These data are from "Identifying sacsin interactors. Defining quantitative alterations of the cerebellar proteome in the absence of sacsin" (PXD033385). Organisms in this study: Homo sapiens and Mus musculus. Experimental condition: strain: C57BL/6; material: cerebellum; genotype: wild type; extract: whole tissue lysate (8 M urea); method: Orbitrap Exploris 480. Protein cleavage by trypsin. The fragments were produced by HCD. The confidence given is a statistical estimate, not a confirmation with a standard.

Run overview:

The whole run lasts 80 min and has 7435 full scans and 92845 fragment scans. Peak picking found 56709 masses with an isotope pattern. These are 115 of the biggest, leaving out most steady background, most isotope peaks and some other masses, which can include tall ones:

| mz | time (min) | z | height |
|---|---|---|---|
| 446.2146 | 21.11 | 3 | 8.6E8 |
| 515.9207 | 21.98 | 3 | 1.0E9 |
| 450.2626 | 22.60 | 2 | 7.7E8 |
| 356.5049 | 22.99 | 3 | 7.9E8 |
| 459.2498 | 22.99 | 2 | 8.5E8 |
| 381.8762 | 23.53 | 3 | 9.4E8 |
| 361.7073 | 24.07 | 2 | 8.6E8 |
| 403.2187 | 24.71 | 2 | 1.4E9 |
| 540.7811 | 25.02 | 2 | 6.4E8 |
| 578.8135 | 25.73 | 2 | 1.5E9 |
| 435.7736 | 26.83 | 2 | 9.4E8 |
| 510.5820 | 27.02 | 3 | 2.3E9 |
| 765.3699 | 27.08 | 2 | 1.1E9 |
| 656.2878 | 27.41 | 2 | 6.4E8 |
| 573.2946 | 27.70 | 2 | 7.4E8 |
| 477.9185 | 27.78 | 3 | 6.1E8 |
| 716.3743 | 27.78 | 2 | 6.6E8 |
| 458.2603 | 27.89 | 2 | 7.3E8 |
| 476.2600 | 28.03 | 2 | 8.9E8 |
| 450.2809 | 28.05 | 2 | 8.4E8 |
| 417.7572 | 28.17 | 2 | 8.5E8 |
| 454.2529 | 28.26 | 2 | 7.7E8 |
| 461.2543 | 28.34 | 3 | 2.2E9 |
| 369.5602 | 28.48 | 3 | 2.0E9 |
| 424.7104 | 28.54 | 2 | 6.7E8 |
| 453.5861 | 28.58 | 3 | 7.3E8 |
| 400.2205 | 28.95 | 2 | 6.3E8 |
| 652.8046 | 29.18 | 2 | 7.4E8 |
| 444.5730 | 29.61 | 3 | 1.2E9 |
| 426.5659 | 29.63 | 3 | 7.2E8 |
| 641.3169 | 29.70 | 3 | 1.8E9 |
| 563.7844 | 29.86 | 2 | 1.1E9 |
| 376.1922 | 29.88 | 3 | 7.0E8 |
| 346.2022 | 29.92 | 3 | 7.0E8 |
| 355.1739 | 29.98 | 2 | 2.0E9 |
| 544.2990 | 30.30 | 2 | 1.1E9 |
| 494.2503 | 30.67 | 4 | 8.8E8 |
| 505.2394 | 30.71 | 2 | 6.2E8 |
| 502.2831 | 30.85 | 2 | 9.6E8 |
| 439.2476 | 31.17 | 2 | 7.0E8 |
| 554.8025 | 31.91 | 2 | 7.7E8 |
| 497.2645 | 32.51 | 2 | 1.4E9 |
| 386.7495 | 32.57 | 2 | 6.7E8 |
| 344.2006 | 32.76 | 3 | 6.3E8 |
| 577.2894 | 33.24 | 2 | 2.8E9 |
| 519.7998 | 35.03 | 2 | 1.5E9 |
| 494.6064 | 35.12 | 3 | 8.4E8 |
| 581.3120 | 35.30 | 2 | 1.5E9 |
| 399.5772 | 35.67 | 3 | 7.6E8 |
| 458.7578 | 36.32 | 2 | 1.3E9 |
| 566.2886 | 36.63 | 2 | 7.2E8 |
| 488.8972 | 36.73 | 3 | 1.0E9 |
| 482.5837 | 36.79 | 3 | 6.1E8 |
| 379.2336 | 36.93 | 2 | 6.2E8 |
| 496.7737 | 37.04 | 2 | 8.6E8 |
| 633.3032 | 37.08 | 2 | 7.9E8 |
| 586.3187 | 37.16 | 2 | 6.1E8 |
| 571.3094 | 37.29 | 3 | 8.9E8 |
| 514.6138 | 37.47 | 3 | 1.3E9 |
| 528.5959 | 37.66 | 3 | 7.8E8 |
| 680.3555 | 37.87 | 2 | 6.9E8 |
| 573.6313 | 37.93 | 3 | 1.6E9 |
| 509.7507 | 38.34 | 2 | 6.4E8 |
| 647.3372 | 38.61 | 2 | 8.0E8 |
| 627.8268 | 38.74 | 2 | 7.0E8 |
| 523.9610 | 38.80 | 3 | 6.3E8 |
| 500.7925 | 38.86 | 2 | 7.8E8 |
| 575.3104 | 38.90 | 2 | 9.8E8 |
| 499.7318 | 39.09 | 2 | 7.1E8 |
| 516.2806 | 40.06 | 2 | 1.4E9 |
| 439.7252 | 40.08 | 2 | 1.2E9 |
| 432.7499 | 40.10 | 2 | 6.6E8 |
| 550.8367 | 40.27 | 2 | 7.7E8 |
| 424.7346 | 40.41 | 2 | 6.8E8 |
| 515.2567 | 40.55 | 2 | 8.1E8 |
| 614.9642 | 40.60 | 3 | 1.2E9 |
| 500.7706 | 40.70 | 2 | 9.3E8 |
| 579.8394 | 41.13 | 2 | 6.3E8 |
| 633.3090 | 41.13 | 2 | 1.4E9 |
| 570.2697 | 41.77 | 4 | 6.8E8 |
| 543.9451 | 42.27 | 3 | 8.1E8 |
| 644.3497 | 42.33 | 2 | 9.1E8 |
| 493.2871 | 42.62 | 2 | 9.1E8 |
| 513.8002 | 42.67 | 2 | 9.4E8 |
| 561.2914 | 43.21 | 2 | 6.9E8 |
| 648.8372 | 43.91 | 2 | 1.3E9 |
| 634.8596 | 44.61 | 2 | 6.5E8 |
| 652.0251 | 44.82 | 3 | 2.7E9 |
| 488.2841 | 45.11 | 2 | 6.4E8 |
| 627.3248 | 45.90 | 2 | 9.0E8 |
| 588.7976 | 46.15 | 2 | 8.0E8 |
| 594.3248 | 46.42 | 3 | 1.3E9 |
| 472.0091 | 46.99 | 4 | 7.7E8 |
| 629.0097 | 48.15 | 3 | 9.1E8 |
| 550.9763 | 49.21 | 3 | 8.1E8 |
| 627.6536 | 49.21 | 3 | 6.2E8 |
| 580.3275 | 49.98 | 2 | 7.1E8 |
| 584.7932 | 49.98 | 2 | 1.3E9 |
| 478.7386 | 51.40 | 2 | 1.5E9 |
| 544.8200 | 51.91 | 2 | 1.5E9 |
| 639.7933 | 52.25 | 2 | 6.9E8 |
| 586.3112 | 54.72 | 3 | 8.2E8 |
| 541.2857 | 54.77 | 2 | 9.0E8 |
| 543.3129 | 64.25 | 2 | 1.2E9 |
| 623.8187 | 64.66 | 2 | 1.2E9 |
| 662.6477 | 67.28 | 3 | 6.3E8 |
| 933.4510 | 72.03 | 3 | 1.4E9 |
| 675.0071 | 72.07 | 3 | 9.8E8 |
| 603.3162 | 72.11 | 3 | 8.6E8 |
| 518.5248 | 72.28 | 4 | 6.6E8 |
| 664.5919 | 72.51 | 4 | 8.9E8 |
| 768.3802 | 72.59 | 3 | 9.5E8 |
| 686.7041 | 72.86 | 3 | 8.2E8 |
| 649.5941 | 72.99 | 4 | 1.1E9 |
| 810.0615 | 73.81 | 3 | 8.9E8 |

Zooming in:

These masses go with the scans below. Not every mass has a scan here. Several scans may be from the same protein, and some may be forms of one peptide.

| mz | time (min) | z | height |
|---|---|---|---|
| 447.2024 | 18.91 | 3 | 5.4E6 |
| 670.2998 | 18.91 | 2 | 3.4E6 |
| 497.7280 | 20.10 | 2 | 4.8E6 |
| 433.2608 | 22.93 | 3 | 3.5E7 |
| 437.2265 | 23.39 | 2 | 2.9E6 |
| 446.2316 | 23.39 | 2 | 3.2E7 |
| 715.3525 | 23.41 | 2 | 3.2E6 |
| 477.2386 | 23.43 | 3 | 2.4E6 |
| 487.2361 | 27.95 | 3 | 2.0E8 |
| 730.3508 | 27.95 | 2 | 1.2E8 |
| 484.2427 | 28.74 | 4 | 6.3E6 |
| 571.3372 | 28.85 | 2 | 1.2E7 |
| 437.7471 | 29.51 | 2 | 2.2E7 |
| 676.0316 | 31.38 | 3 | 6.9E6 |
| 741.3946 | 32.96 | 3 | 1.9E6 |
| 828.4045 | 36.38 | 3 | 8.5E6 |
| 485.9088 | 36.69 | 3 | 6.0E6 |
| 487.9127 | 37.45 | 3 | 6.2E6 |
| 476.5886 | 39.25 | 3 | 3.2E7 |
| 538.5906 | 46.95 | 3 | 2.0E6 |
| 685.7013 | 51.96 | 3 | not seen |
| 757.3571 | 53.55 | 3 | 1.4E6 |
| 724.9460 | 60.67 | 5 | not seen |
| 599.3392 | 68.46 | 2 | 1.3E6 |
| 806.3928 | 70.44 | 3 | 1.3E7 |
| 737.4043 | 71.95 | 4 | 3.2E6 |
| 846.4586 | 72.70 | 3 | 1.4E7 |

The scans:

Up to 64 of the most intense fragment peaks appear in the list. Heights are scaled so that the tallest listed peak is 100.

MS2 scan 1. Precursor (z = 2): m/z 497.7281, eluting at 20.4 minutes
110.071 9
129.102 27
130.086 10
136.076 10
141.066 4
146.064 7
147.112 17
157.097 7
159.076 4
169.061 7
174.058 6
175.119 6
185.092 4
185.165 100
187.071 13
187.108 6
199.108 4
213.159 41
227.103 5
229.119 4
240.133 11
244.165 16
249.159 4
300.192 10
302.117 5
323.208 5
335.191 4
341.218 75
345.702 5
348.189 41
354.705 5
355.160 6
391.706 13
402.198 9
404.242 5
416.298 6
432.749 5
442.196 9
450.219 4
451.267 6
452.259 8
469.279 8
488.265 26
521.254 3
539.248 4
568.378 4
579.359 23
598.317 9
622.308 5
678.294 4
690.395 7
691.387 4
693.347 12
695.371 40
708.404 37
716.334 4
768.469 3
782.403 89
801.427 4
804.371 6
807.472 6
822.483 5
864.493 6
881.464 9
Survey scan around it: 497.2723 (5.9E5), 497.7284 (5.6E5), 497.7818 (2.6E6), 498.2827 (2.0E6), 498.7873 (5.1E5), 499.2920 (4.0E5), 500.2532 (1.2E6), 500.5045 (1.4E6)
Assignment: [+42.0106]-MQATADSTK
Match confidence: 90%
Other possibilities: nothing close
Protein: Reticulon (Rtn1, A3QM89)
Peaks accounted for: 147.11: y1; 335.19: y3; 450.22: y4; 521.25: y5; 622.31: y6; 693.35: y7; 174.06: b1; 302.12: b2; 129.10: y1-18; 130.09: y1-17; 804.37: y8-17; 402.20: y8-18(2+); 146.06: a1
Probably co-isolated: LVSPEQPPK, charge 2, m/z 497.78; its peaks: 213.16: b2; 244.17: y2; 300.19: b3; 341.22: y3; 469.28: y4; 598.32: y5; 695.37: y6; 782.40: y7

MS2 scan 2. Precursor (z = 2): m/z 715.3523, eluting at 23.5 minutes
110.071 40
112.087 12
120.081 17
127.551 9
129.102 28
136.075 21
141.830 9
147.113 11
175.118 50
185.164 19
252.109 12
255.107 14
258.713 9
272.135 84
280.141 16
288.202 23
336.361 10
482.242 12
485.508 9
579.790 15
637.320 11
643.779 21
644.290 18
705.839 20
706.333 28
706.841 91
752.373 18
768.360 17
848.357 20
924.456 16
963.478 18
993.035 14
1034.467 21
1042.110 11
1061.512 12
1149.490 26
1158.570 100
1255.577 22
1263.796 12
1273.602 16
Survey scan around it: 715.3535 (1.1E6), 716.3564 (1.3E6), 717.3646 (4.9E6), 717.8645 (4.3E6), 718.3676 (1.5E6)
Assignment: RDPHLACVAYER
Match confidence: 99%
Other possibilities: nothing close
Protein: Clathrin heavy chain 1 (Cltc, Q68FD5) (or a close relative)
Peaks accounted for: 175.12: y1; 637.32: y5; 924.46: y8; 1061.51: y9; 1158.57: y10; 579.79: y10(2+); 1273.60: y11; 272.14: b2; 963.48: b9; 482.24: b9(2+); 1255.58: b11; 255.11: b2-17; 706.33: precursor-18(2+); 706.84: precursor-17(2+); 110.07: immonium H; 112.09: immonium R-17; 136.08: immonium Y

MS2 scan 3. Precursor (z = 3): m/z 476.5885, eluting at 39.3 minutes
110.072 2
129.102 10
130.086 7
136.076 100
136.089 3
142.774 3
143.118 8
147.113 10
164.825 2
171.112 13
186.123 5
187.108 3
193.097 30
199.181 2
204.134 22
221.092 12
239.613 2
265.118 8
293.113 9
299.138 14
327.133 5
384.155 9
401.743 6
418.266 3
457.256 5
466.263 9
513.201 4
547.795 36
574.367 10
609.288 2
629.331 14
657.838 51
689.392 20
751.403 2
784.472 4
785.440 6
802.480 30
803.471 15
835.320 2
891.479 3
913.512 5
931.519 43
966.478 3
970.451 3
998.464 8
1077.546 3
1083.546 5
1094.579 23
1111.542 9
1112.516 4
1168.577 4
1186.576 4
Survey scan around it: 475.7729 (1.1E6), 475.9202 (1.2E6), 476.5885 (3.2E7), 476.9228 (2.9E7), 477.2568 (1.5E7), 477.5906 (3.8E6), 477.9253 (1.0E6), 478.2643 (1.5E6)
Assignment: IGYYEIDRTIGK
Match confidence: 99%
Other possibilities: nothing close
Protein: Serine/threonine-protein kinase SIK3 (Sik3, Q6P4S6)
Peaks accounted for: 147.11: y1; 204.13: y2; 418.27: y4; 574.37: y5; 689.39: y6; 802.48: y7; 401.74: y7(2+); 931.52: y8; 466.26: y8(2+); 1094.58: y9; 547.80: y9(2+); 629.33: y10(2+); 657.84: y11(2+); 171.11: b2; 1111.54: b9; 129.10: y1-18; 130.09: y1-17; 186.12: y2-18; 187.11: y2-17; 784.47: y7-18; 913.51: y8-18; 457.26: y8-18(2+); 1077.55: y9-17; 143.12: a2; 1083.55: a9; 193.10: int GY-28; 221.09: int GY; 265.12: int YE-28; 293.11: int YE; 299.14: int YY-28; 327.13: int YY; 384.16: int GYY; 513.20: int GYYE; 136.08: immonium Y

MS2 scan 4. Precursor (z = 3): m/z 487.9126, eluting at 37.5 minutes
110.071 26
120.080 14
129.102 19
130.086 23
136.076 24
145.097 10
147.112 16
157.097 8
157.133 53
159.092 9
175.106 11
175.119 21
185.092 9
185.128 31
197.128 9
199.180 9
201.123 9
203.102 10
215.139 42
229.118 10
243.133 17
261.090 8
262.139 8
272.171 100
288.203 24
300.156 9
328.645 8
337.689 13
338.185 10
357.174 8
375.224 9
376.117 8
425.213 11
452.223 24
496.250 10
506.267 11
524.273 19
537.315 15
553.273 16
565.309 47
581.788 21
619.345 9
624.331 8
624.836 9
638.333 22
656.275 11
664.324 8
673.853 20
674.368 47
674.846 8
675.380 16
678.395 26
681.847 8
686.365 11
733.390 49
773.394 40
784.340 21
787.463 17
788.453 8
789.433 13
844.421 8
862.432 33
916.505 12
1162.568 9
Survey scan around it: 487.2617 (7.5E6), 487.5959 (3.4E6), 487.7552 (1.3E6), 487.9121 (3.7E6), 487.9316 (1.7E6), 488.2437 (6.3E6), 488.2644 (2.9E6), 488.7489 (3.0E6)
Assignment: HSSLAGCQIINYR
Match confidence: 99%
Other possibilities: nothing close
Protein: Clathrin heavy chain 1 (Cltc, Q68FD5)
Peaks accounted for: 175.12: y1; 338.19: y2; 452.22: y3; 565.31: y4; 678.40: y5; 425.21: b4; 496.25: b5; 553.27: b6; 656.28: b7; 328.65: b7(2+); 784.34: b8; 789.43: y6-17; 110.07: immonium H; 136.08: immonium Y

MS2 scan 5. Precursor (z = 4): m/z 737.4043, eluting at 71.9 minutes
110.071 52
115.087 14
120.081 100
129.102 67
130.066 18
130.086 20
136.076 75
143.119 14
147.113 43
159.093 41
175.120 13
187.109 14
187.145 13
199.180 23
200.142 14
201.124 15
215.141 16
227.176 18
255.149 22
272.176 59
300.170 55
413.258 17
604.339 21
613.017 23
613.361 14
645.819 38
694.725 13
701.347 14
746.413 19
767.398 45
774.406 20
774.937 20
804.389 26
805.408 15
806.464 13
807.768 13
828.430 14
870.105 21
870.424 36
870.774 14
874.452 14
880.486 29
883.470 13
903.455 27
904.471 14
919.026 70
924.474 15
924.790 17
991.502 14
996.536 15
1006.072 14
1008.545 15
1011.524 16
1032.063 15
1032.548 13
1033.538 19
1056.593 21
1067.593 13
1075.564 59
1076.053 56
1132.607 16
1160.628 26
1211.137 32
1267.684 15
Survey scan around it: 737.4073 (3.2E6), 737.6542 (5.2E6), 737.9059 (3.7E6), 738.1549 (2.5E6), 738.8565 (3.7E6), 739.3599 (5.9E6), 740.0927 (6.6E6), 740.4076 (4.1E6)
Assignment: WLLLTGISAQQNRVVGAMQLYSVDRK
Match confidence: 90%
Other possibilities: nothing close
Protein: Clathrin heavy chain 1 (Cltc, Q68FD5)
Peaks accounted for: 147.11: y1; 604.34: y5; 767.40: y6; 880.49: y7; 1008.55: y8; 996.54: y17(2+); 1032.06: y18(2+); 1075.56: y19(2+); 1160.63: y21(2+); 1211.14: y22(2+); 807.77: y22(3+); 1267.68: y23(2+); 300.17: b2; 413.26: b3; 129.10: y1-18; 130.09: y1-17; 991.50: y8-17; 272.18: a2; 136.08: immonium Y; 159.09: immonium W

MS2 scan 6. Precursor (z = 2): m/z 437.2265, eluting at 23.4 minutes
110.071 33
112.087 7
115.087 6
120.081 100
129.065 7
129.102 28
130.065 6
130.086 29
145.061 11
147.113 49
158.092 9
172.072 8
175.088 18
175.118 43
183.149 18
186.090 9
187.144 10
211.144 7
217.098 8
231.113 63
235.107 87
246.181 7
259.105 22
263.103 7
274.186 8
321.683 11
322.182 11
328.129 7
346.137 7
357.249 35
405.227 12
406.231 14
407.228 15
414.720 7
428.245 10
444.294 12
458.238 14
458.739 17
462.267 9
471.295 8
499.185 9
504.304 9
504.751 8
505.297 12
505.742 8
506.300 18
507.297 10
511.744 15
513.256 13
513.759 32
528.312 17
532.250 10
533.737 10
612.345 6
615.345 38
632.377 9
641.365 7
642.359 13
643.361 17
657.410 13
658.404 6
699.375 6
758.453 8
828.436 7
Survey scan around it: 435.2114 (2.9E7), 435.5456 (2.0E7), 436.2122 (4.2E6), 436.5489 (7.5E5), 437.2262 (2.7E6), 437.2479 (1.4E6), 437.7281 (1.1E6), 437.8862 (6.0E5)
Assignment: [-18.0106]-EFSGNPIK
Match confidence: 70%
Other possibilities: nothing close
Protein: RNA-binding protein FUS (Fus, P56959), if the peptide is right
Peaks accounted for: 147.11: y1; 357.25: y3; 471.30: y4; 528.31: y5; 615.35: y6; 259.11: b2; 346.14: b3; 129.10: y1-18; 130.09: y1-17; 328.13: b3-18; 231.11: a2; 120.08: immonium F

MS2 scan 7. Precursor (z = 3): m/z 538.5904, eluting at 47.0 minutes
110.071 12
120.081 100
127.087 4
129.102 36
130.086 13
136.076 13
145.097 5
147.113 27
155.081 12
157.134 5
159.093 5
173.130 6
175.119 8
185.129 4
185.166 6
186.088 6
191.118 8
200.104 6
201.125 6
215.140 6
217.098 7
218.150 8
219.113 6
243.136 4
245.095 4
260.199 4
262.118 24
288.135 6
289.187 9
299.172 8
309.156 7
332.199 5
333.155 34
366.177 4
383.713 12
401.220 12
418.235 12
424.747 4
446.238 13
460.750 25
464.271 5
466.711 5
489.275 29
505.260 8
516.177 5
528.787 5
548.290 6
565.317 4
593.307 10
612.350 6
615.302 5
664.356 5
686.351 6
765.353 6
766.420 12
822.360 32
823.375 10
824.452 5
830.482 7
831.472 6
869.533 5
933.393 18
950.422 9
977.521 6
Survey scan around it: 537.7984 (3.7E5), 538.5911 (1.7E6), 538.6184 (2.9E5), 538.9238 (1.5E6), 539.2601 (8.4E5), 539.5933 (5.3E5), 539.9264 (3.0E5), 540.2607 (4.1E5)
Assignment: FNALFAQGN[-17.0265]YSEAAK
Match confidence: 70%
Other possibilities: nothing close
Protein: Clathrin heavy chain 1 (Cltc, Q68FD5), if the peptide is right
Peaks accounted for: 147.11: y1; 218.15: y2; 289.19: y3; 145.10: y3(2+); 418.24: y4; 505.26: y5; 765.35: y7; 822.36: y8; 950.42: y9; 262.12: b2; 333.16: b3; 446.24: b4; 593.31: b5; 129.10: y1-18; 130.09: y1-17; 201.13: y2-17; 933.39: y9-17; 466.71: y9-18(2+); 245.10: b2-17; 565.32: a5; 157.13: int AL-28; 185.13: int AL; 186.09: int NA; 191.12: int FA-28; 200.10: int AQ; 219.11: int FA; 299.17: int NAL; 332.20: int ALF; 120.08: immonium F; 136.08: immonium Y

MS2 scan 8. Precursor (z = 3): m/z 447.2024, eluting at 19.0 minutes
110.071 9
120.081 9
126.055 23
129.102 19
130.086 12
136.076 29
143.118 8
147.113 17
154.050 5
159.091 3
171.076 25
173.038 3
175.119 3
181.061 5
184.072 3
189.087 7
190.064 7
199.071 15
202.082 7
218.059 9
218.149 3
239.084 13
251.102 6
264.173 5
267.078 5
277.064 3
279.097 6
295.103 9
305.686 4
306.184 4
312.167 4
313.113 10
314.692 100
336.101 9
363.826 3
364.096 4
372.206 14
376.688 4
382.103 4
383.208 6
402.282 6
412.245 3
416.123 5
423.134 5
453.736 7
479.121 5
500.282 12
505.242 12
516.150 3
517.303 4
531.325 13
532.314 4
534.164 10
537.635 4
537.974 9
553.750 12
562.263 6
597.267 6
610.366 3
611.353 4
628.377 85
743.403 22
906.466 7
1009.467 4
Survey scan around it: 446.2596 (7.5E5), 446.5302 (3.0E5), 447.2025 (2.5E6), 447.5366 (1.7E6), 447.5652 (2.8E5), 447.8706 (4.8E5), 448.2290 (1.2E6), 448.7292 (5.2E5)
Assignment: ESNCYDPERVK
Match confidence: 99%
Other possibilities: nothing close
Protein: Clathrin heavy chain 1 (Cltc, Q68FD5)
Peaks accounted for: 147.11: y1; 402.28: y3; 531.33: y4; 628.38: y5; 314.69: y5(2+); 743.40: y6; 372.21: y6(2+); 906.47: y7; 453.74: y7(2+); 1009.47: y8; 505.24: y8(2+); 562.26: y9(2+); 129.10: y1-18; 130.09: y1-17; 610.37: y5-18; 611.35: y5-17; 305.69: y5-18(2+); 553.75: y9-17(2+); 597.27: y10-17(2+); 199.07: b2-18; 313.11: b3-18; 416.12: b4-18; 189.09: a2; 184.07: int SN-18; 190.06: int NC-28; 202.08: int SN; 218.06: int NC; 239.08: int CY-28; 251.10: int YD-28; 267.08: int CY; 279.10: int YD; 136.08: immonium Y

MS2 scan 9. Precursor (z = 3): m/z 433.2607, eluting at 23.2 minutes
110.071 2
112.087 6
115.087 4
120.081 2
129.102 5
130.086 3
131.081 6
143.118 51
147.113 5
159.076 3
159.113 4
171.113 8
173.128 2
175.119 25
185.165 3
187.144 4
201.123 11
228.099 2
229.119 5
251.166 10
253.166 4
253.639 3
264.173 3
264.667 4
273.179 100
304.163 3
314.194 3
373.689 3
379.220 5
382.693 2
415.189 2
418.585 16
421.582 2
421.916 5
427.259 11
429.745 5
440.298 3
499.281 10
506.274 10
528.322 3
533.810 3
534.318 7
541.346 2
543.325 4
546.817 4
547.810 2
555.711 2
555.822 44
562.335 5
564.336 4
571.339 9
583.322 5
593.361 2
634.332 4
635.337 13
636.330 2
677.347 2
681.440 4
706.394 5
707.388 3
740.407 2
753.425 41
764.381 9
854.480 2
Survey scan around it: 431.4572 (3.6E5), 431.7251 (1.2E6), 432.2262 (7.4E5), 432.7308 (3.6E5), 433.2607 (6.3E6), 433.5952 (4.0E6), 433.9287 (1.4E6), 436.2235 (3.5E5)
Assignment: GILRTPDTIRR
Match confidence: 99%
Other possibilities: nothing close
Protein: Clathrin heavy chain 1 (Cltc, Q68FD5)
Peaks accounted for: 175.12: y1; 273.18: y4(2+); 379.22: y6(2+); 429.75: y7(2+); 564.34: y9(2+); 171.11: b2; 440.30: b4; 541.35: b5; 753.43: b7; 854.48: b8; 562.34: b10(2+); 314.19: y2-17; 528.32: y4-17; 264.17: y4-18(2+); 264.67: y4-17(2+); 740.41: y6-17; 499.28: y8-17(2+); 555.82: y9-17(2+); 143.12: a2; 427.26: precursor-18(3+); 583.32: int PDTIR; 112.09: immonium R-17

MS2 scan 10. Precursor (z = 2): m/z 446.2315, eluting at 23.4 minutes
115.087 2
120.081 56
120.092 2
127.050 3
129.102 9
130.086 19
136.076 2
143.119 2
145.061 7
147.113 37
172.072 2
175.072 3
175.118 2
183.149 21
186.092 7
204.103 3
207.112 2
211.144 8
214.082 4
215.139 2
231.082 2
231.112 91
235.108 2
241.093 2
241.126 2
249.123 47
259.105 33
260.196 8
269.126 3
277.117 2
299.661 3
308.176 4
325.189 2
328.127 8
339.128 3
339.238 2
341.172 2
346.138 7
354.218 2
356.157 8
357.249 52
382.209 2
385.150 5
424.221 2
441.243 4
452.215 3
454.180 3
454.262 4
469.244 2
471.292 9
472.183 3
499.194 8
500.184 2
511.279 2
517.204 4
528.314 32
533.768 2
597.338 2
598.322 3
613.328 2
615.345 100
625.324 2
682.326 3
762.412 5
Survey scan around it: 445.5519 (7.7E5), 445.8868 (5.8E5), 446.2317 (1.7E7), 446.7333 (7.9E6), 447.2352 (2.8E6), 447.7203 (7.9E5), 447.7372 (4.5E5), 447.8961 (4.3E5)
Assignment: EFSGNPIK
Match confidence: 99%
Other possibilities: nothing close
Protein: RNA-binding protein FUS (Fus, P56959)
Peaks accounted for: 147.11: y1; 260.20: y2; 357.25: y3; 471.29: y4; 528.31: y5; 615.35: y6; 308.18: y6(2+); 762.41: y7; 277.12: b2; 129.10: y1-18; 130.09: y1-17; 339.24: y3-18; 454.26: y4-17; 597.34: y6-18; 598.32: y6-17; 299.66: y6-17(2+); 259.11: b2-18; 346.14: b3-18; 517.20: b5-18; 249.12: a2; 127.05: int SG-18; 145.06: int SG; 172.07: int GN; 183.15: int PI-28; 207.11: int FS-28; 211.14: int PI; 235.11: int FS; 269.13: int GNP; 325.19: int NPI; 356.16: int SGNP; 382.21: int GNPI; 120.08: immonium F

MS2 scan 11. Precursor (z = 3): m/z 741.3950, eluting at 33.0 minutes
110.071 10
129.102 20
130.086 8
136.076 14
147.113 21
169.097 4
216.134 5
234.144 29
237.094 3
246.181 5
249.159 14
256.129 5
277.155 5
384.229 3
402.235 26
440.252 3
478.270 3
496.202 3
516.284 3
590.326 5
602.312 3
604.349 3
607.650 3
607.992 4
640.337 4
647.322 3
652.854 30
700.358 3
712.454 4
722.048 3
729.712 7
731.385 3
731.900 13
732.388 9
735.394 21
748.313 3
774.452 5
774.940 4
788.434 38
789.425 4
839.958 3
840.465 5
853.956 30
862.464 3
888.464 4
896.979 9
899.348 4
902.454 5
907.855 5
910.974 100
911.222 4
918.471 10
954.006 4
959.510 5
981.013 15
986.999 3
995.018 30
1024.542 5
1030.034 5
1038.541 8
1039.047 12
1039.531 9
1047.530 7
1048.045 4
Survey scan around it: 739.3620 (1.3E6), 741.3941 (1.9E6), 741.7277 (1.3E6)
Assignment: PSNPIRRPISADSAIMNPASK
Match confidence: 90%
Other possibilities: nothing close
Protein: Clathrin heavy chain 1 (Cltc, Q68FD5)
Peaks accounted for: 147.11: y1; 234.14: y2; 402.24: y4; 516.28: y5; 647.32: y6; 918.47: y9; 652.85: b12(2+); 731.90: b14(2+); 788.43: b15(2+); 853.96: b16(2+); 910.97: b17(2+); 959.51: b18(2+); 995.02: b19(2+); 1038.54: b20(2+); 129.10: y1-18; 130.09: y1-17; 216.13: y2-18; 384.23: y4-18; 954.01: y18-17(2+); 902.45: b17-17(2+); 1030.03: b20-17(2+); 735.39: precursor-18(3+); 169.10: int PA; 256.13: int PAS; 1039.05: b20(2+)+i

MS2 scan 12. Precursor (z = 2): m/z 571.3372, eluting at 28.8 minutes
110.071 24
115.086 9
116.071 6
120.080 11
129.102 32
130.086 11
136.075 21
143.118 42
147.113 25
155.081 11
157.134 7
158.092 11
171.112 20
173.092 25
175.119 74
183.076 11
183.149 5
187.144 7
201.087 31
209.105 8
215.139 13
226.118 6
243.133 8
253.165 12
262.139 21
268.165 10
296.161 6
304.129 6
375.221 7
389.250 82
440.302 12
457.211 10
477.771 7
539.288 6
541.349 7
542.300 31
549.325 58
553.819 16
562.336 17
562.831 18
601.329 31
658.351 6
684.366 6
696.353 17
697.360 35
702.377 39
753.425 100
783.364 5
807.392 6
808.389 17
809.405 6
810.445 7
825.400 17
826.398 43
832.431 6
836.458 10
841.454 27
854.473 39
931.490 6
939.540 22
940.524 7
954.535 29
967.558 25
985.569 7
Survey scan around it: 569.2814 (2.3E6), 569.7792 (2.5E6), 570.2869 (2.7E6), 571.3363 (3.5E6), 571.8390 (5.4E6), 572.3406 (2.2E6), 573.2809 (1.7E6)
Compared with scan 9, this peptide measures about 156.10 Da lighter. Recurring here: scan 9's b2, b4, b5, b7, b8 and y1.
Assignment: GILRTPDTIR
Match confidence: 99%
Other possibilities: nothing close
Protein: Clathrin heavy chain 1 (Cltc, Q68FD5)
Peaks accounted for: 175.12: y1; 389.25: y3; 601.33: y5; 702.38: y6; 171.11: b2; 440.30: b4; 541.35: b5; 753.43: b7; 854.47: b8; 967.56: b9; 158.09: y1-17; 684.37: y6-18; 841.45: y7-17; 954.54: y8-17; 477.77: y8-17(2+); 836.46: b8-18; 143.12: a2; 562.34: precursor-18(2+); 187.14: int TI-28; 215.14: int TI

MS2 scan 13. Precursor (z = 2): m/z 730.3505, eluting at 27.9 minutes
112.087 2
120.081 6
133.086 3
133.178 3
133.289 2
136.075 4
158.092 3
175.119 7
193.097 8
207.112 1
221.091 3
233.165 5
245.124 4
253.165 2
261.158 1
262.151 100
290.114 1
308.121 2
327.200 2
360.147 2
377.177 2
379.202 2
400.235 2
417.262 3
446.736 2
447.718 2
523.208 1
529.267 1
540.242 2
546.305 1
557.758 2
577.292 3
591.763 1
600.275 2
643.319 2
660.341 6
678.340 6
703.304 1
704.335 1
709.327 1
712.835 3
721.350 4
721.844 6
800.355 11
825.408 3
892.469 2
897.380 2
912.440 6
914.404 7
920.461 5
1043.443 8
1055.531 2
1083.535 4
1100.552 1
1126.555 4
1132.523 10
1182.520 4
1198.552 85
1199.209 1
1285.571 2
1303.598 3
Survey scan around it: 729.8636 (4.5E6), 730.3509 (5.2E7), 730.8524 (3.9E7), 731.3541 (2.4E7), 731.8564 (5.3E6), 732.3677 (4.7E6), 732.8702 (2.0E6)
Assignment: FLRENPYYDSR
Match confidence: 99%
Other possibilities: nothing close
Protein: Clathrin heavy chain 1 (Cltc, Q68FD5)
Peaks accounted for: 175.12: y1; 262.15: y2; 377.18: y3; 540.24: y4; 703.30: y5; 800.36: y6; 914.40: y7; 1043.44: y8; 600.28: y9(2+); 261.16: b2; 417.26: b3; 546.31: b4; 660.34: b5; 379.20: b6(2+); 920.46: b7; 1083.54: b8; 1198.55: b9; 1285.57: b10; 158.09: y1-17; 245.12: y2-17; 360.15: y3-17; 523.21: y4-17; 897.38: y7-17; 1182.52: y9-17; 591.76: y9-17(2+); 400.24: b3-17; 643.32: b5-17; 233.17: a2; 892.47: a7; 1055.53: a8; 721.35: precursor-18(2+); 721.84: precursor-17(2+); 112.09: immonium R-17; 120.08: immonium F; 136.08: immonium Y

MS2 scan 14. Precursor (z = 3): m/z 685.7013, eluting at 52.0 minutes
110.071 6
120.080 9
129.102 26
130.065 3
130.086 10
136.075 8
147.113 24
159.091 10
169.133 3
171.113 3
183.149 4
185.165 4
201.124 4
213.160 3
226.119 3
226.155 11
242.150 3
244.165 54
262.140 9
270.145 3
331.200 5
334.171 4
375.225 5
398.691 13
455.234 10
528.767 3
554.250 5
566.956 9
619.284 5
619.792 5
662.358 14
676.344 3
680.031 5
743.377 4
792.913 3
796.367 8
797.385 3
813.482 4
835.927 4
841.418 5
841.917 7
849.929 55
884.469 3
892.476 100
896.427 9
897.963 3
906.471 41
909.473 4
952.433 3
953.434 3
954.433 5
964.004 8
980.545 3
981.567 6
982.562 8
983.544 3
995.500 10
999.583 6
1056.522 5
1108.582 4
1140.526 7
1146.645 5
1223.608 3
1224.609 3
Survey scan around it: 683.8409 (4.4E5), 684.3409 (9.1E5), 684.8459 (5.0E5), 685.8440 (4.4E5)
Assignment: MREHLELFWSRVNIPK
Match confidence: 99%
Other possibilities: nothing close
Protein: Clathrin heavy chain 1 (Cltc, Q68FD5)
Peaks accounted for: 147.11: y1; 244.17: y2; 813.48: y7; 999.58: y8; 1146.65: y9; 884.47: y14(2+); 554.25: b4; 334.17: b5(2+); 796.37: b6; 398.69: b6(2+); 909.47: b7; 455.23: b7(2+); 1056.52: b8; 528.77: b8(2+); 743.38: b11(2+); 792.91: b12(2+); 849.93: b13(2+); 906.47: b14(2+); 129.10: y1-18; 130.09: y1-17; 226.16: y2-18; 981.57: y8-18; 982.56: y8-17; 1224.61: b9-18; 841.42: b13-17(2+); 897.96: b14-17(2+); 680.03: precursor-17(3+); 110.07: immonium H; 120.08: immonium F; 159.09: immonium W; 841.92: b13-17(2+)+i

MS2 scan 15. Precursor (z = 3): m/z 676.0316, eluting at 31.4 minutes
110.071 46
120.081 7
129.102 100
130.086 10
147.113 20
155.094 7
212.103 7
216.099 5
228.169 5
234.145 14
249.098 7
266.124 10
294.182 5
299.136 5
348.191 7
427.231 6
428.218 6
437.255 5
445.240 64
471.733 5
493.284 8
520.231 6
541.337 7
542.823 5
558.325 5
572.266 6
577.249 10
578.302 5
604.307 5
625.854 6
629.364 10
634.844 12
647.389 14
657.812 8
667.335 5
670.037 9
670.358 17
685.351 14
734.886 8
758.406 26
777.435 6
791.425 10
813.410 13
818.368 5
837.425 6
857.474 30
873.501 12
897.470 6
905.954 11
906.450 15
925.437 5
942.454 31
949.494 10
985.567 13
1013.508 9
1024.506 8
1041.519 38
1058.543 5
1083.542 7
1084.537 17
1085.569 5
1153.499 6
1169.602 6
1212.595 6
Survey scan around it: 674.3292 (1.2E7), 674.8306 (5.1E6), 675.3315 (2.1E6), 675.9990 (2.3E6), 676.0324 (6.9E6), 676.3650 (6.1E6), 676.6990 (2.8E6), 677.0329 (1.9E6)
Assignment: KGEQELQEVKVEAIPNSK
Match confidence: 99%
Other possibilities: nothing close
Protein: Neutral amino acid transporter A (Slc1a4, O35874)
Peaks accounted for: 147.11: y1; 234.15: y2; 348.19: y3; 445.24: y4; 558.33: y5; 629.36: y6; 758.41: y7; 857.47: y8; 985.57: y9; 493.28: y9(2+); 542.82: y10(2+); 949.49: y17(2+); 572.27: b5; 685.35: b6; 813.41: b7; 942.45: b8; 471.73: b8(2+); 1041.52: b9; 1169.60: b10; 634.84: b11(2+); 734.89: b13(2+); 791.43: b14(2+); 129.10: y1-18; 130.09: y1-17; 427.23: y4-18; 428.22: y4-17; 667.34: b6-18; 925.44: b8-17; 1024.51: b9-17; 670.04: precursor-18(3+); 670.36: precursor-17(3+); 212.10: int PN; 228.17: int VK; 299.14: int PNS

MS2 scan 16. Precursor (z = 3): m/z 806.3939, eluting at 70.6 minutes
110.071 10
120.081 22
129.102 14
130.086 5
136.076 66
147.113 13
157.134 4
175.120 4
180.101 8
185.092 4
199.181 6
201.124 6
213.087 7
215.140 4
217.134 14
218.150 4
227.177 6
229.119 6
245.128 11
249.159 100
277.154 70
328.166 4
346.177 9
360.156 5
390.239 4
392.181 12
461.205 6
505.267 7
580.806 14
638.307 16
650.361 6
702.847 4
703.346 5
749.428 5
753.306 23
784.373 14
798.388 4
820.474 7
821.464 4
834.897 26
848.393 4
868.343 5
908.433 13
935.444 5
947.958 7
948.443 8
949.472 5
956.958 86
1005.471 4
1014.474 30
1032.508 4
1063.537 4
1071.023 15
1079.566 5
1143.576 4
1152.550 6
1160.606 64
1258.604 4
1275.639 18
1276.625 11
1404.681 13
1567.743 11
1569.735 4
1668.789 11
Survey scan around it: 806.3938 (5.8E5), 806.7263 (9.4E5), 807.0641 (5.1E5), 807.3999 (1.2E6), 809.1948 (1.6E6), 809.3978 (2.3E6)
Assignment: IYIDPFTYEDPNEAVREFAK
Match confidence: 99%
Other possibilities: nothing close
Protein: Ephrin type-B receptor 2 (Ephb2, P54763) (or a close relative)
Peaks accounted for: 147.11: y1; 218.15: y2; 650.36: y5; 749.43: y6; 820.47: y7; 1160.61: y10; 580.81: y10(2+); 1275.64: y11; 1404.68: y12; 702.85: y12(2+); 1567.74: y13; 784.37: y13(2+); 1668.79: y14; 834.90: y14(2+); 908.43: y15(2+); 956.96: y16(2+); 1014.47: y17(2+); 1071.02: y18(2+); 1152.55: y19(2+); 277.15: b2; 390.24: b3; 505.27: b4; 129.10: y1-18; 130.09: y1-17; 201.12: y2-17; 1143.58: y10-17; 1258.60: y11-17; 947.96: y16-18(2+); 948.44: y16-17(2+); 1005.47: y17-18(2+); 249.16: a2; 185.09: int DP-28; 213.09: int DP; 217.13: int PF-28; 229.12: int ID; 245.13: int PF; 328.17: int PFT-18; 346.18: int PFT; 360.16: int DPF; 392.18: int YID; 461.21: int DPFT; 753.31: int PFTYED; 120.08: immonium F; 136.08: immonium Y; 703.35: y12(2+)+i

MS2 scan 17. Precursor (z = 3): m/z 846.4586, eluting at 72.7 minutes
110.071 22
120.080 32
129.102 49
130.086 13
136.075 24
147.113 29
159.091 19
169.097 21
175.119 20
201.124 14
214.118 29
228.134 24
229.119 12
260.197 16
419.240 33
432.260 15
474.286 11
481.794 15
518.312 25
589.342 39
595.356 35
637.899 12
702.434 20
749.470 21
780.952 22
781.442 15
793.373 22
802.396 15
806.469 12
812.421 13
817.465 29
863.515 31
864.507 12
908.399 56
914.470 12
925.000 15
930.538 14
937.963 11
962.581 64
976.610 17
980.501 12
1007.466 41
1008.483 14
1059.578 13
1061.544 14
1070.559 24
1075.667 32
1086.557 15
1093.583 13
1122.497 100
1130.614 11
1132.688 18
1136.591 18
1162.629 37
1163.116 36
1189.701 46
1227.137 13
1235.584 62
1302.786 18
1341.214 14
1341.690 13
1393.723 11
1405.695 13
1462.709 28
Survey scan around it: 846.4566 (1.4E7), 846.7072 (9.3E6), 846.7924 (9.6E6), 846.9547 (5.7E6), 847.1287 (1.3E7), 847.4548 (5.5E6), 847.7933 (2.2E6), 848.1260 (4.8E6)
Assignment: VNPSRLPVVIGGLLDVDCSEDVIK
Match confidence: 99%
Other possibilities: nothing close
Protein: Clathrin heavy chain 1 (Cltc, Q68FD5)
Peaks accounted for: 147.11: y1; 260.20: y2; 474.29: y4; 793.37: y7; 908.40: y8; 1007.47: y9; 1122.50: y10; 1235.58: y11; 1405.70: y13; 1462.71: y14; 1162.63: y22(2+); 214.12: b2; 863.52: b8; 432.26: b8(2+); 962.58: b9; 481.79: b9(2+); 1075.67: b10; 1132.69: b11; 1189.70: b12; 595.36: b12(2+); 1302.79: b13; 129.10: y1-18; 130.09: y1-17; 806.47: b16-18(2+); 201.12: int LD-28; 228.13: int IGG; 229.12: int LD

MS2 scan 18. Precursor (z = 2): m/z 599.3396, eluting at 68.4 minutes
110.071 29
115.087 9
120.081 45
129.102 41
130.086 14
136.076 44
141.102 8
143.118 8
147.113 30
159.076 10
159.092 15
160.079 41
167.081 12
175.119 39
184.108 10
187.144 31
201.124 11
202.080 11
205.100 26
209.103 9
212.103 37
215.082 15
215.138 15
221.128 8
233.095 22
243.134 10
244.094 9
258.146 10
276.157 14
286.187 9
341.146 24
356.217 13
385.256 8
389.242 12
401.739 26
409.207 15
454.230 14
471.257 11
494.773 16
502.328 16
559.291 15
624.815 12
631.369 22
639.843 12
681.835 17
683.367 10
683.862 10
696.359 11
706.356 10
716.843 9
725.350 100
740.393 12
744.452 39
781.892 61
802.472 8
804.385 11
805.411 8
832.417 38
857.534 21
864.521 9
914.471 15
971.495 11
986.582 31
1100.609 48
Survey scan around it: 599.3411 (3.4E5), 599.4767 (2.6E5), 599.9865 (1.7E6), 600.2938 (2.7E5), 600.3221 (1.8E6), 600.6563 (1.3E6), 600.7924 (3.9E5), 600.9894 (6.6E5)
Assignment: PNELIELLEK
Match confidence: 99%
Other possibilities: nothing close
Protein: Clathrin heavy chain 1 (Cltc, Q68FD5) (or a close relative)
Peaks accounted for: 147.11: y1; 276.16: y2; 389.24: y3; 502.33: y4; 631.37: y5; 744.45: y6; 857.53: y7; 986.58: y8; 1100.61: y9; 212.10: b2; 341.15: b3; 454.23: b4; 696.36: b6; 129.10: y1-18; 130.09: y1-17; 258.15: y2-18; 184.11: a2; 356.22: int ELI

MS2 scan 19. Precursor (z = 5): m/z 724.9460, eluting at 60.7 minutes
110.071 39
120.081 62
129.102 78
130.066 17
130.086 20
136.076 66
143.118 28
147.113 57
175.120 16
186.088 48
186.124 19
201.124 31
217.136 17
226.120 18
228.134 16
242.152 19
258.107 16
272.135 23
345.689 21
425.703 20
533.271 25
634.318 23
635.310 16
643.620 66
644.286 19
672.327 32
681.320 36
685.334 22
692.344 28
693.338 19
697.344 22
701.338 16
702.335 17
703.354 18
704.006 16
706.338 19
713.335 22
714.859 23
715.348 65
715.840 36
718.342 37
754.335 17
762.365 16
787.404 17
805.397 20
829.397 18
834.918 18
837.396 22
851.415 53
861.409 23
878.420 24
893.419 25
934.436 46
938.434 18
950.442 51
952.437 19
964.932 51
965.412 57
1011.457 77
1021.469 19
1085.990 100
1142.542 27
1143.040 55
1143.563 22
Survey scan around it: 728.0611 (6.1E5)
Assignment: RDPHLAC[+57.0215]VAYERGQC[+57.0215]DLELINVC[+57.0215]NENSLFK
Match confidence: 90%
Other possibilities: nothing close
Protein: Clathrin heavy chain 1 (Cltc, Q68FD5)
Peaks accounted for: 147.11: y1; 851.42: y7; 1011.46: y8; 272.14: b2; 345.69: b6(2+); 425.70: b7(2+); 964.93: b16(2+); 643.62: b16(3+); 1021.47: b17(2+); 681.32: b17(3+); 1085.99: b18(2+); 1142.54: b19(2+); 129.10: y1-18; 130.09: y1-17; 110.07: immonium H; 120.08: immonium F; 136.08: immonium Y; 1143.04: b19(2+)+i

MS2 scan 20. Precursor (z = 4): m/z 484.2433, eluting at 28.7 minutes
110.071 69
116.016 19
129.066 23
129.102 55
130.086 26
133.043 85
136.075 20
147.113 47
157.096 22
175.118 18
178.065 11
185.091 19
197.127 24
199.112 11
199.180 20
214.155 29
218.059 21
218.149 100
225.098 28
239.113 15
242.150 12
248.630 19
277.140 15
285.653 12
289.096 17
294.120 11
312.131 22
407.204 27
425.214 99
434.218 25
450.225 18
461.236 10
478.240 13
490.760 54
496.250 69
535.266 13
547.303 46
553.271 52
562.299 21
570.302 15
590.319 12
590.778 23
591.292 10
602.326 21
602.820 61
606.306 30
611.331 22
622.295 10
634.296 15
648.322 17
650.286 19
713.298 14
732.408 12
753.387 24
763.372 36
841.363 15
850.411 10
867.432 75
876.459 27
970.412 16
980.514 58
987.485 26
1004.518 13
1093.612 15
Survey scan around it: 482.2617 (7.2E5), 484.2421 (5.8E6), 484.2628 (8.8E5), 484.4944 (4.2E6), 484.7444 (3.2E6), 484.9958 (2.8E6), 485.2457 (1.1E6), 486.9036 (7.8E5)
Against scan 4, the neutral mass is about 472.23 Da heavier. The peaks in common include that scan's b4, b5 and b6.
Assignment: HSSLAGC[+57.0215]QIINYRTDAK
Match confidence: 99%
Other possibilities: nothing close
Protein: Clathrin heavy chain 1 (Cltc, Q68FD5)
Peaks accounted for: 147.11: y1; 218.15: y2; 434.22: y4; 590.32: y5; 753.39: y6; 867.43: y7; 980.51: y8; 490.76: y8(2+); 547.30: y9(2+); 611.33: y10(2+); 461.24: y11(3+); 225.10: b2; 312.13: b3; 425.21: b4; 496.25: b5; 248.63: b5(2+); 553.27: b6; 277.14: b6(2+); 713.30: b7; 841.36: b8; 591.29: b11(2+); 129.10: y1-18; 130.09: y1-17; 850.41: y7-17; 602.33: y10-18(2+); 602.82: y10-17(2+); 294.12: b3-18; 407.20: b4-18; 478.24: b5-18; 535.27: b6-18; 129.07: int AG; 214.16: int QI-28; 218.06: int GC[+57.0215]; 242.15: int QI; 289.10: int C[+57.0215]Q; 110.07: immonium H; 133.04: immonium C(cam); 136.08: immonium Y

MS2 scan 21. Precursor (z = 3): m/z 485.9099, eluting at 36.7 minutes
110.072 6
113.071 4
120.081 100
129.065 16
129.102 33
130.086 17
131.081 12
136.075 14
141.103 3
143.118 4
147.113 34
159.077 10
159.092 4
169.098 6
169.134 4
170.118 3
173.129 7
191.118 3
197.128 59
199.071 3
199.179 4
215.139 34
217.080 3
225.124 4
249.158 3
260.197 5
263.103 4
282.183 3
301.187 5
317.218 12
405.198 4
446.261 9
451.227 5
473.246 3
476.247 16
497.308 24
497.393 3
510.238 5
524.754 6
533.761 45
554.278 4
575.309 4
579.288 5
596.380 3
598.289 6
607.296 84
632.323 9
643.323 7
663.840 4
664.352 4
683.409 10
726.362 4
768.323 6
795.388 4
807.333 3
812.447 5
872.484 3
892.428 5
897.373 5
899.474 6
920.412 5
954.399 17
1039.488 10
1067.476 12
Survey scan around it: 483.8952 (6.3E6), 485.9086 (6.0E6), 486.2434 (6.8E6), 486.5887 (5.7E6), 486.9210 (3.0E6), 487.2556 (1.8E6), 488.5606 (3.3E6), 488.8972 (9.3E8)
Assignment: EIFDRYGEEGLK
Match confidence: 99%
Other possibilities: nothing close
Protein: DnaJ homolog subfamily B member 1 (Dnajb1, Q9QYJ3)
Peaks accounted for: 147.11: y1; 260.20: y2; 317.22: y3; 446.26: y4; 575.31: y5; 632.32: y6; 795.39: y7; 476.25: y8(2+); 533.76: y9(2+); 607.30: y10(2+); 405.20: y10(3+); 663.84: y11(2+); 129.10: y1-18; 130.09: y1-17; 524.75: y9-18(2+); 598.29: y10-18(2+); 225.12: b2-18; 643.32: b5-18; 215.14: a2; 263.10: int FD; 120.08: immonium F; 136.08: immonium Y
Probably co-isolated: SAAESISESVPVGPK, charge 3, m/z 486.59; its peaks: 159.08: b2; 301.19: y3; 497.31: y5; 596.38: y6; 683.41: y7; 812.45: y8

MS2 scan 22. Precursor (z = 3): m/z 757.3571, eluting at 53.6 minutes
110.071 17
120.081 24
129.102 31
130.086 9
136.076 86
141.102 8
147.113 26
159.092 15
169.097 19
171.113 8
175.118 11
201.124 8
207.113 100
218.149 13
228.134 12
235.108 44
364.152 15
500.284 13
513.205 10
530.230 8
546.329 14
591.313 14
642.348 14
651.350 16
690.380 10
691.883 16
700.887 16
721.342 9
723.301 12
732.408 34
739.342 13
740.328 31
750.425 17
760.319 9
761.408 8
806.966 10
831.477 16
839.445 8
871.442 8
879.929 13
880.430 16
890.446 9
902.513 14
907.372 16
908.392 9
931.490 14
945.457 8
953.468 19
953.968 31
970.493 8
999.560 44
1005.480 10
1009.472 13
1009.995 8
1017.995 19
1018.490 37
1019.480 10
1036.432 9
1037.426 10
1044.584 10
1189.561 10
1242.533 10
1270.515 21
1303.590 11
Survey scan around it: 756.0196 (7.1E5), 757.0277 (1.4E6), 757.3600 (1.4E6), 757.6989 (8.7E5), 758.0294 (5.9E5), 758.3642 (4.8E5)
Assignment: AYEFAERC[+57.0215]N[+0.9840]EPAVWSQLAK
Match confidence: 60%
Other possibilities: AYEFAERC[+57.0215]NEPAVWSQLAK isolated at M+1 (prob. 35%)
Protein: Clathrin heavy chain 1 (Cltc, Q68FD5)
Peaks accounted for, taking the likeliest candidate: 147.11: y1; 218.15: y2; 546.33: y5; 732.41: y6; 831.48: y7; 902.51: y8; 999.56: y9; 500.28: y9(2+); 880.43: y15(2+); 953.97: y16(2+); 1018.49: y17(2+); 235.11: b2; 364.15: b3; 129.10: y1-18; 130.09: y1-17; 201.12: y2-17; 945.46: y16-17(2+); 1009.47: y17-18(2+); 207.11: a2; 141.10: int PA-28; 169.10: int PA; 171.11: int AV; 120.08: immonium F; 136.08: immonium Y; 159.09: immonium W

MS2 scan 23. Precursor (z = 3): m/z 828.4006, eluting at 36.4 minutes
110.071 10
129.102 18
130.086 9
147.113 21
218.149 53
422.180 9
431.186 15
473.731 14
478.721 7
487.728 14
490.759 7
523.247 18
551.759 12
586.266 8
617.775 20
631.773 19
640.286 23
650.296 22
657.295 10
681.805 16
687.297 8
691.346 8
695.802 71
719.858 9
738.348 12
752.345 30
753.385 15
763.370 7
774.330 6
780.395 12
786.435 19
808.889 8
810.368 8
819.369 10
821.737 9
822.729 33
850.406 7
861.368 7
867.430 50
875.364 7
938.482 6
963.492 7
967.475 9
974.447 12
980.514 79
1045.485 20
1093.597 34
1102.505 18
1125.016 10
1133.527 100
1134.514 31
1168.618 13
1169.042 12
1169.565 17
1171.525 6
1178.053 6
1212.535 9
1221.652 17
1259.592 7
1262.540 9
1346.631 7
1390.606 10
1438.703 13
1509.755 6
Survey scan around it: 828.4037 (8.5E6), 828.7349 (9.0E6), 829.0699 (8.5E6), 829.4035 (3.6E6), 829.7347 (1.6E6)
Compared with scan 20, the neutral mass is about 549.24 Da heavier. Shared peaks include that scan's y1, y2, y6, y7, y8 and y8(2+). Moved by the same mass, divided by the ion's charge: that scan's b2 to 774.33 (b6 here), b3 to 861.37 (b7 here), b4 to 974.45 (b8 here), b5 to 1045.49 (b9 here), b5(2+) to 523.25 (b9(2+) here).
Assignment: MFDRHSSLAGC[+57.0215]QIINYRTDAK
Match confidence: 99%
Other possibilities: nothing close
Protein: Clathrin heavy chain 1 (Cltc, Q68FD5)
Peaks accounted for: 147.11: y1; 218.15: y2; 753.39: y6; 867.43: y7; 980.51: y8; 490.76: y8(2+); 1093.60: y9; 1221.65: y10; 691.35: y11(2+); 1438.70: y12; 719.86: y12(2+); 1509.76: y13; 967.48: y17(2+); 687.30: b5; 774.33: b6; 861.37: b7; 431.19: b7(2+); 974.45: b8; 487.73: b8(2+); 1045.49: b9; 523.25: b9(2+); 1102.51: b10; 551.76: b10(2+); 1262.54: b11; 631.77: b11(2+); 1390.61: b12; 695.80: b12(2+); 752.35: b13(2+); 808.89: b14(2+); 1133.53: b19(2+); 1169.04: b20(2+); 129.10: y1-18; 130.09: y1-17; 850.41: y7-17; 963.49: y8-17; 422.18: b7-18(2+); 478.72: b8-18(2+); 1125.02: b19-17(2+); 822.73: precursor-17(3+); 110.07: immonium H

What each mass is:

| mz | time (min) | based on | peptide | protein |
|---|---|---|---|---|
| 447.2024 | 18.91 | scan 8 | ESNCYDPERVK | Cltc |
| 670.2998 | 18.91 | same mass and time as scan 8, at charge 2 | ESNCYDPERVK | Cltc |
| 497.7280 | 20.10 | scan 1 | [+42.0106]-MQATADSTK | Rtn1 |
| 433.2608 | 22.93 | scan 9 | GILRTPDTIRR | Cltc |
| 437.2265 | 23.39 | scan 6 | [-18.0106]-EFSGNPIK (uncertain) | Fus, if the peptide is right |
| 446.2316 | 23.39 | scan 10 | EFSGNPIK | Fus |
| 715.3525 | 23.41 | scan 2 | RDPHLACVAYER | Cltc (or a close relative) |
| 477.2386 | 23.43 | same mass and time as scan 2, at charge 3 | RDPHLACVAYER | Cltc (or a close relative) |
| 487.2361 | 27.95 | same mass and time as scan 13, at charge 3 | FLRENPYYDSR | Cltc |
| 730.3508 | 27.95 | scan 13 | FLRENPYYDSR | Cltc |
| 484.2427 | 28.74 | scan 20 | HSSLAGC[+57.0215]QIINYRTDAK | Cltc |
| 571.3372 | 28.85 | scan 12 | GILRTPDTIR | Cltc |
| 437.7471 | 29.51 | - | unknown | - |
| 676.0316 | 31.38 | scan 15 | KGEQELQEVKVEAIPNSK | Slc1a4 |
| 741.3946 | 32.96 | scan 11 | PSNPIRRPISADSAIMNPASK | Cltc |
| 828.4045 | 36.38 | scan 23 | MFDRHSSLAGC[+57.0215]QIINYRTDAK | Cltc |
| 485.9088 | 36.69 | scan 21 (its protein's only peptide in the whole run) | EIFDRYGEEGLK | Dnajb1 (rests on one peptide) |
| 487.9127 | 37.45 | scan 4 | HSSLAGCQIINYR | Cltc |
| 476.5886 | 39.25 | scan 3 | IGYYEIDRTIGK | Sik3 |
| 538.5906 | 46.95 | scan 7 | FNALFAQGN[-17.0265]YSEAAK (uncertain) | Cltc, if the peptide is right |
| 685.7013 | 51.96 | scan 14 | MREHLELFWSRVNIPK | Cltc |
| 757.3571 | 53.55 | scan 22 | AYEFAERC[+57.0215]N[+0.9840]EPAVWSQLAK (uncertain) | Cltc |
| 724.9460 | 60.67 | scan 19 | RDPHLAC[+57.0215]VAYERGQC[+57.0215]DLELINVC[+57.0215]NENSLFK | Cltc |
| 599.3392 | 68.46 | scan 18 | PNELIELLEK | Cltc (or a close relative) |
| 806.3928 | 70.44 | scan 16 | IYIDPFTYEDPNEAVREFAK | Ephb2 (or a close relative) |
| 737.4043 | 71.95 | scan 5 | WLLLTGISAQQNRVVGAMQLYSVDRK | Cltc |
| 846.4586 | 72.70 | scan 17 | VNPSRLPVVIGGLLDVDCSEDVIK | Cltc |

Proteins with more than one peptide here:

- Scans 2, 4, 5, 8, 9, 11, 12, 13, 14, 17, 18, 19, 20, 22 and 23: 15 peptides of Clathrin heavy chain 1 (Cltc, Q68FD5). These scans cover residues 58-78, 141-161, 164-189, 390-400, 750-760, 807-830, 893-903, 912-941, 1001-1010, 1095-1113 and 1332-1347 of its 1675 residues. 2 of the peptides could also come from a close relative. Scan 7 may belong here too.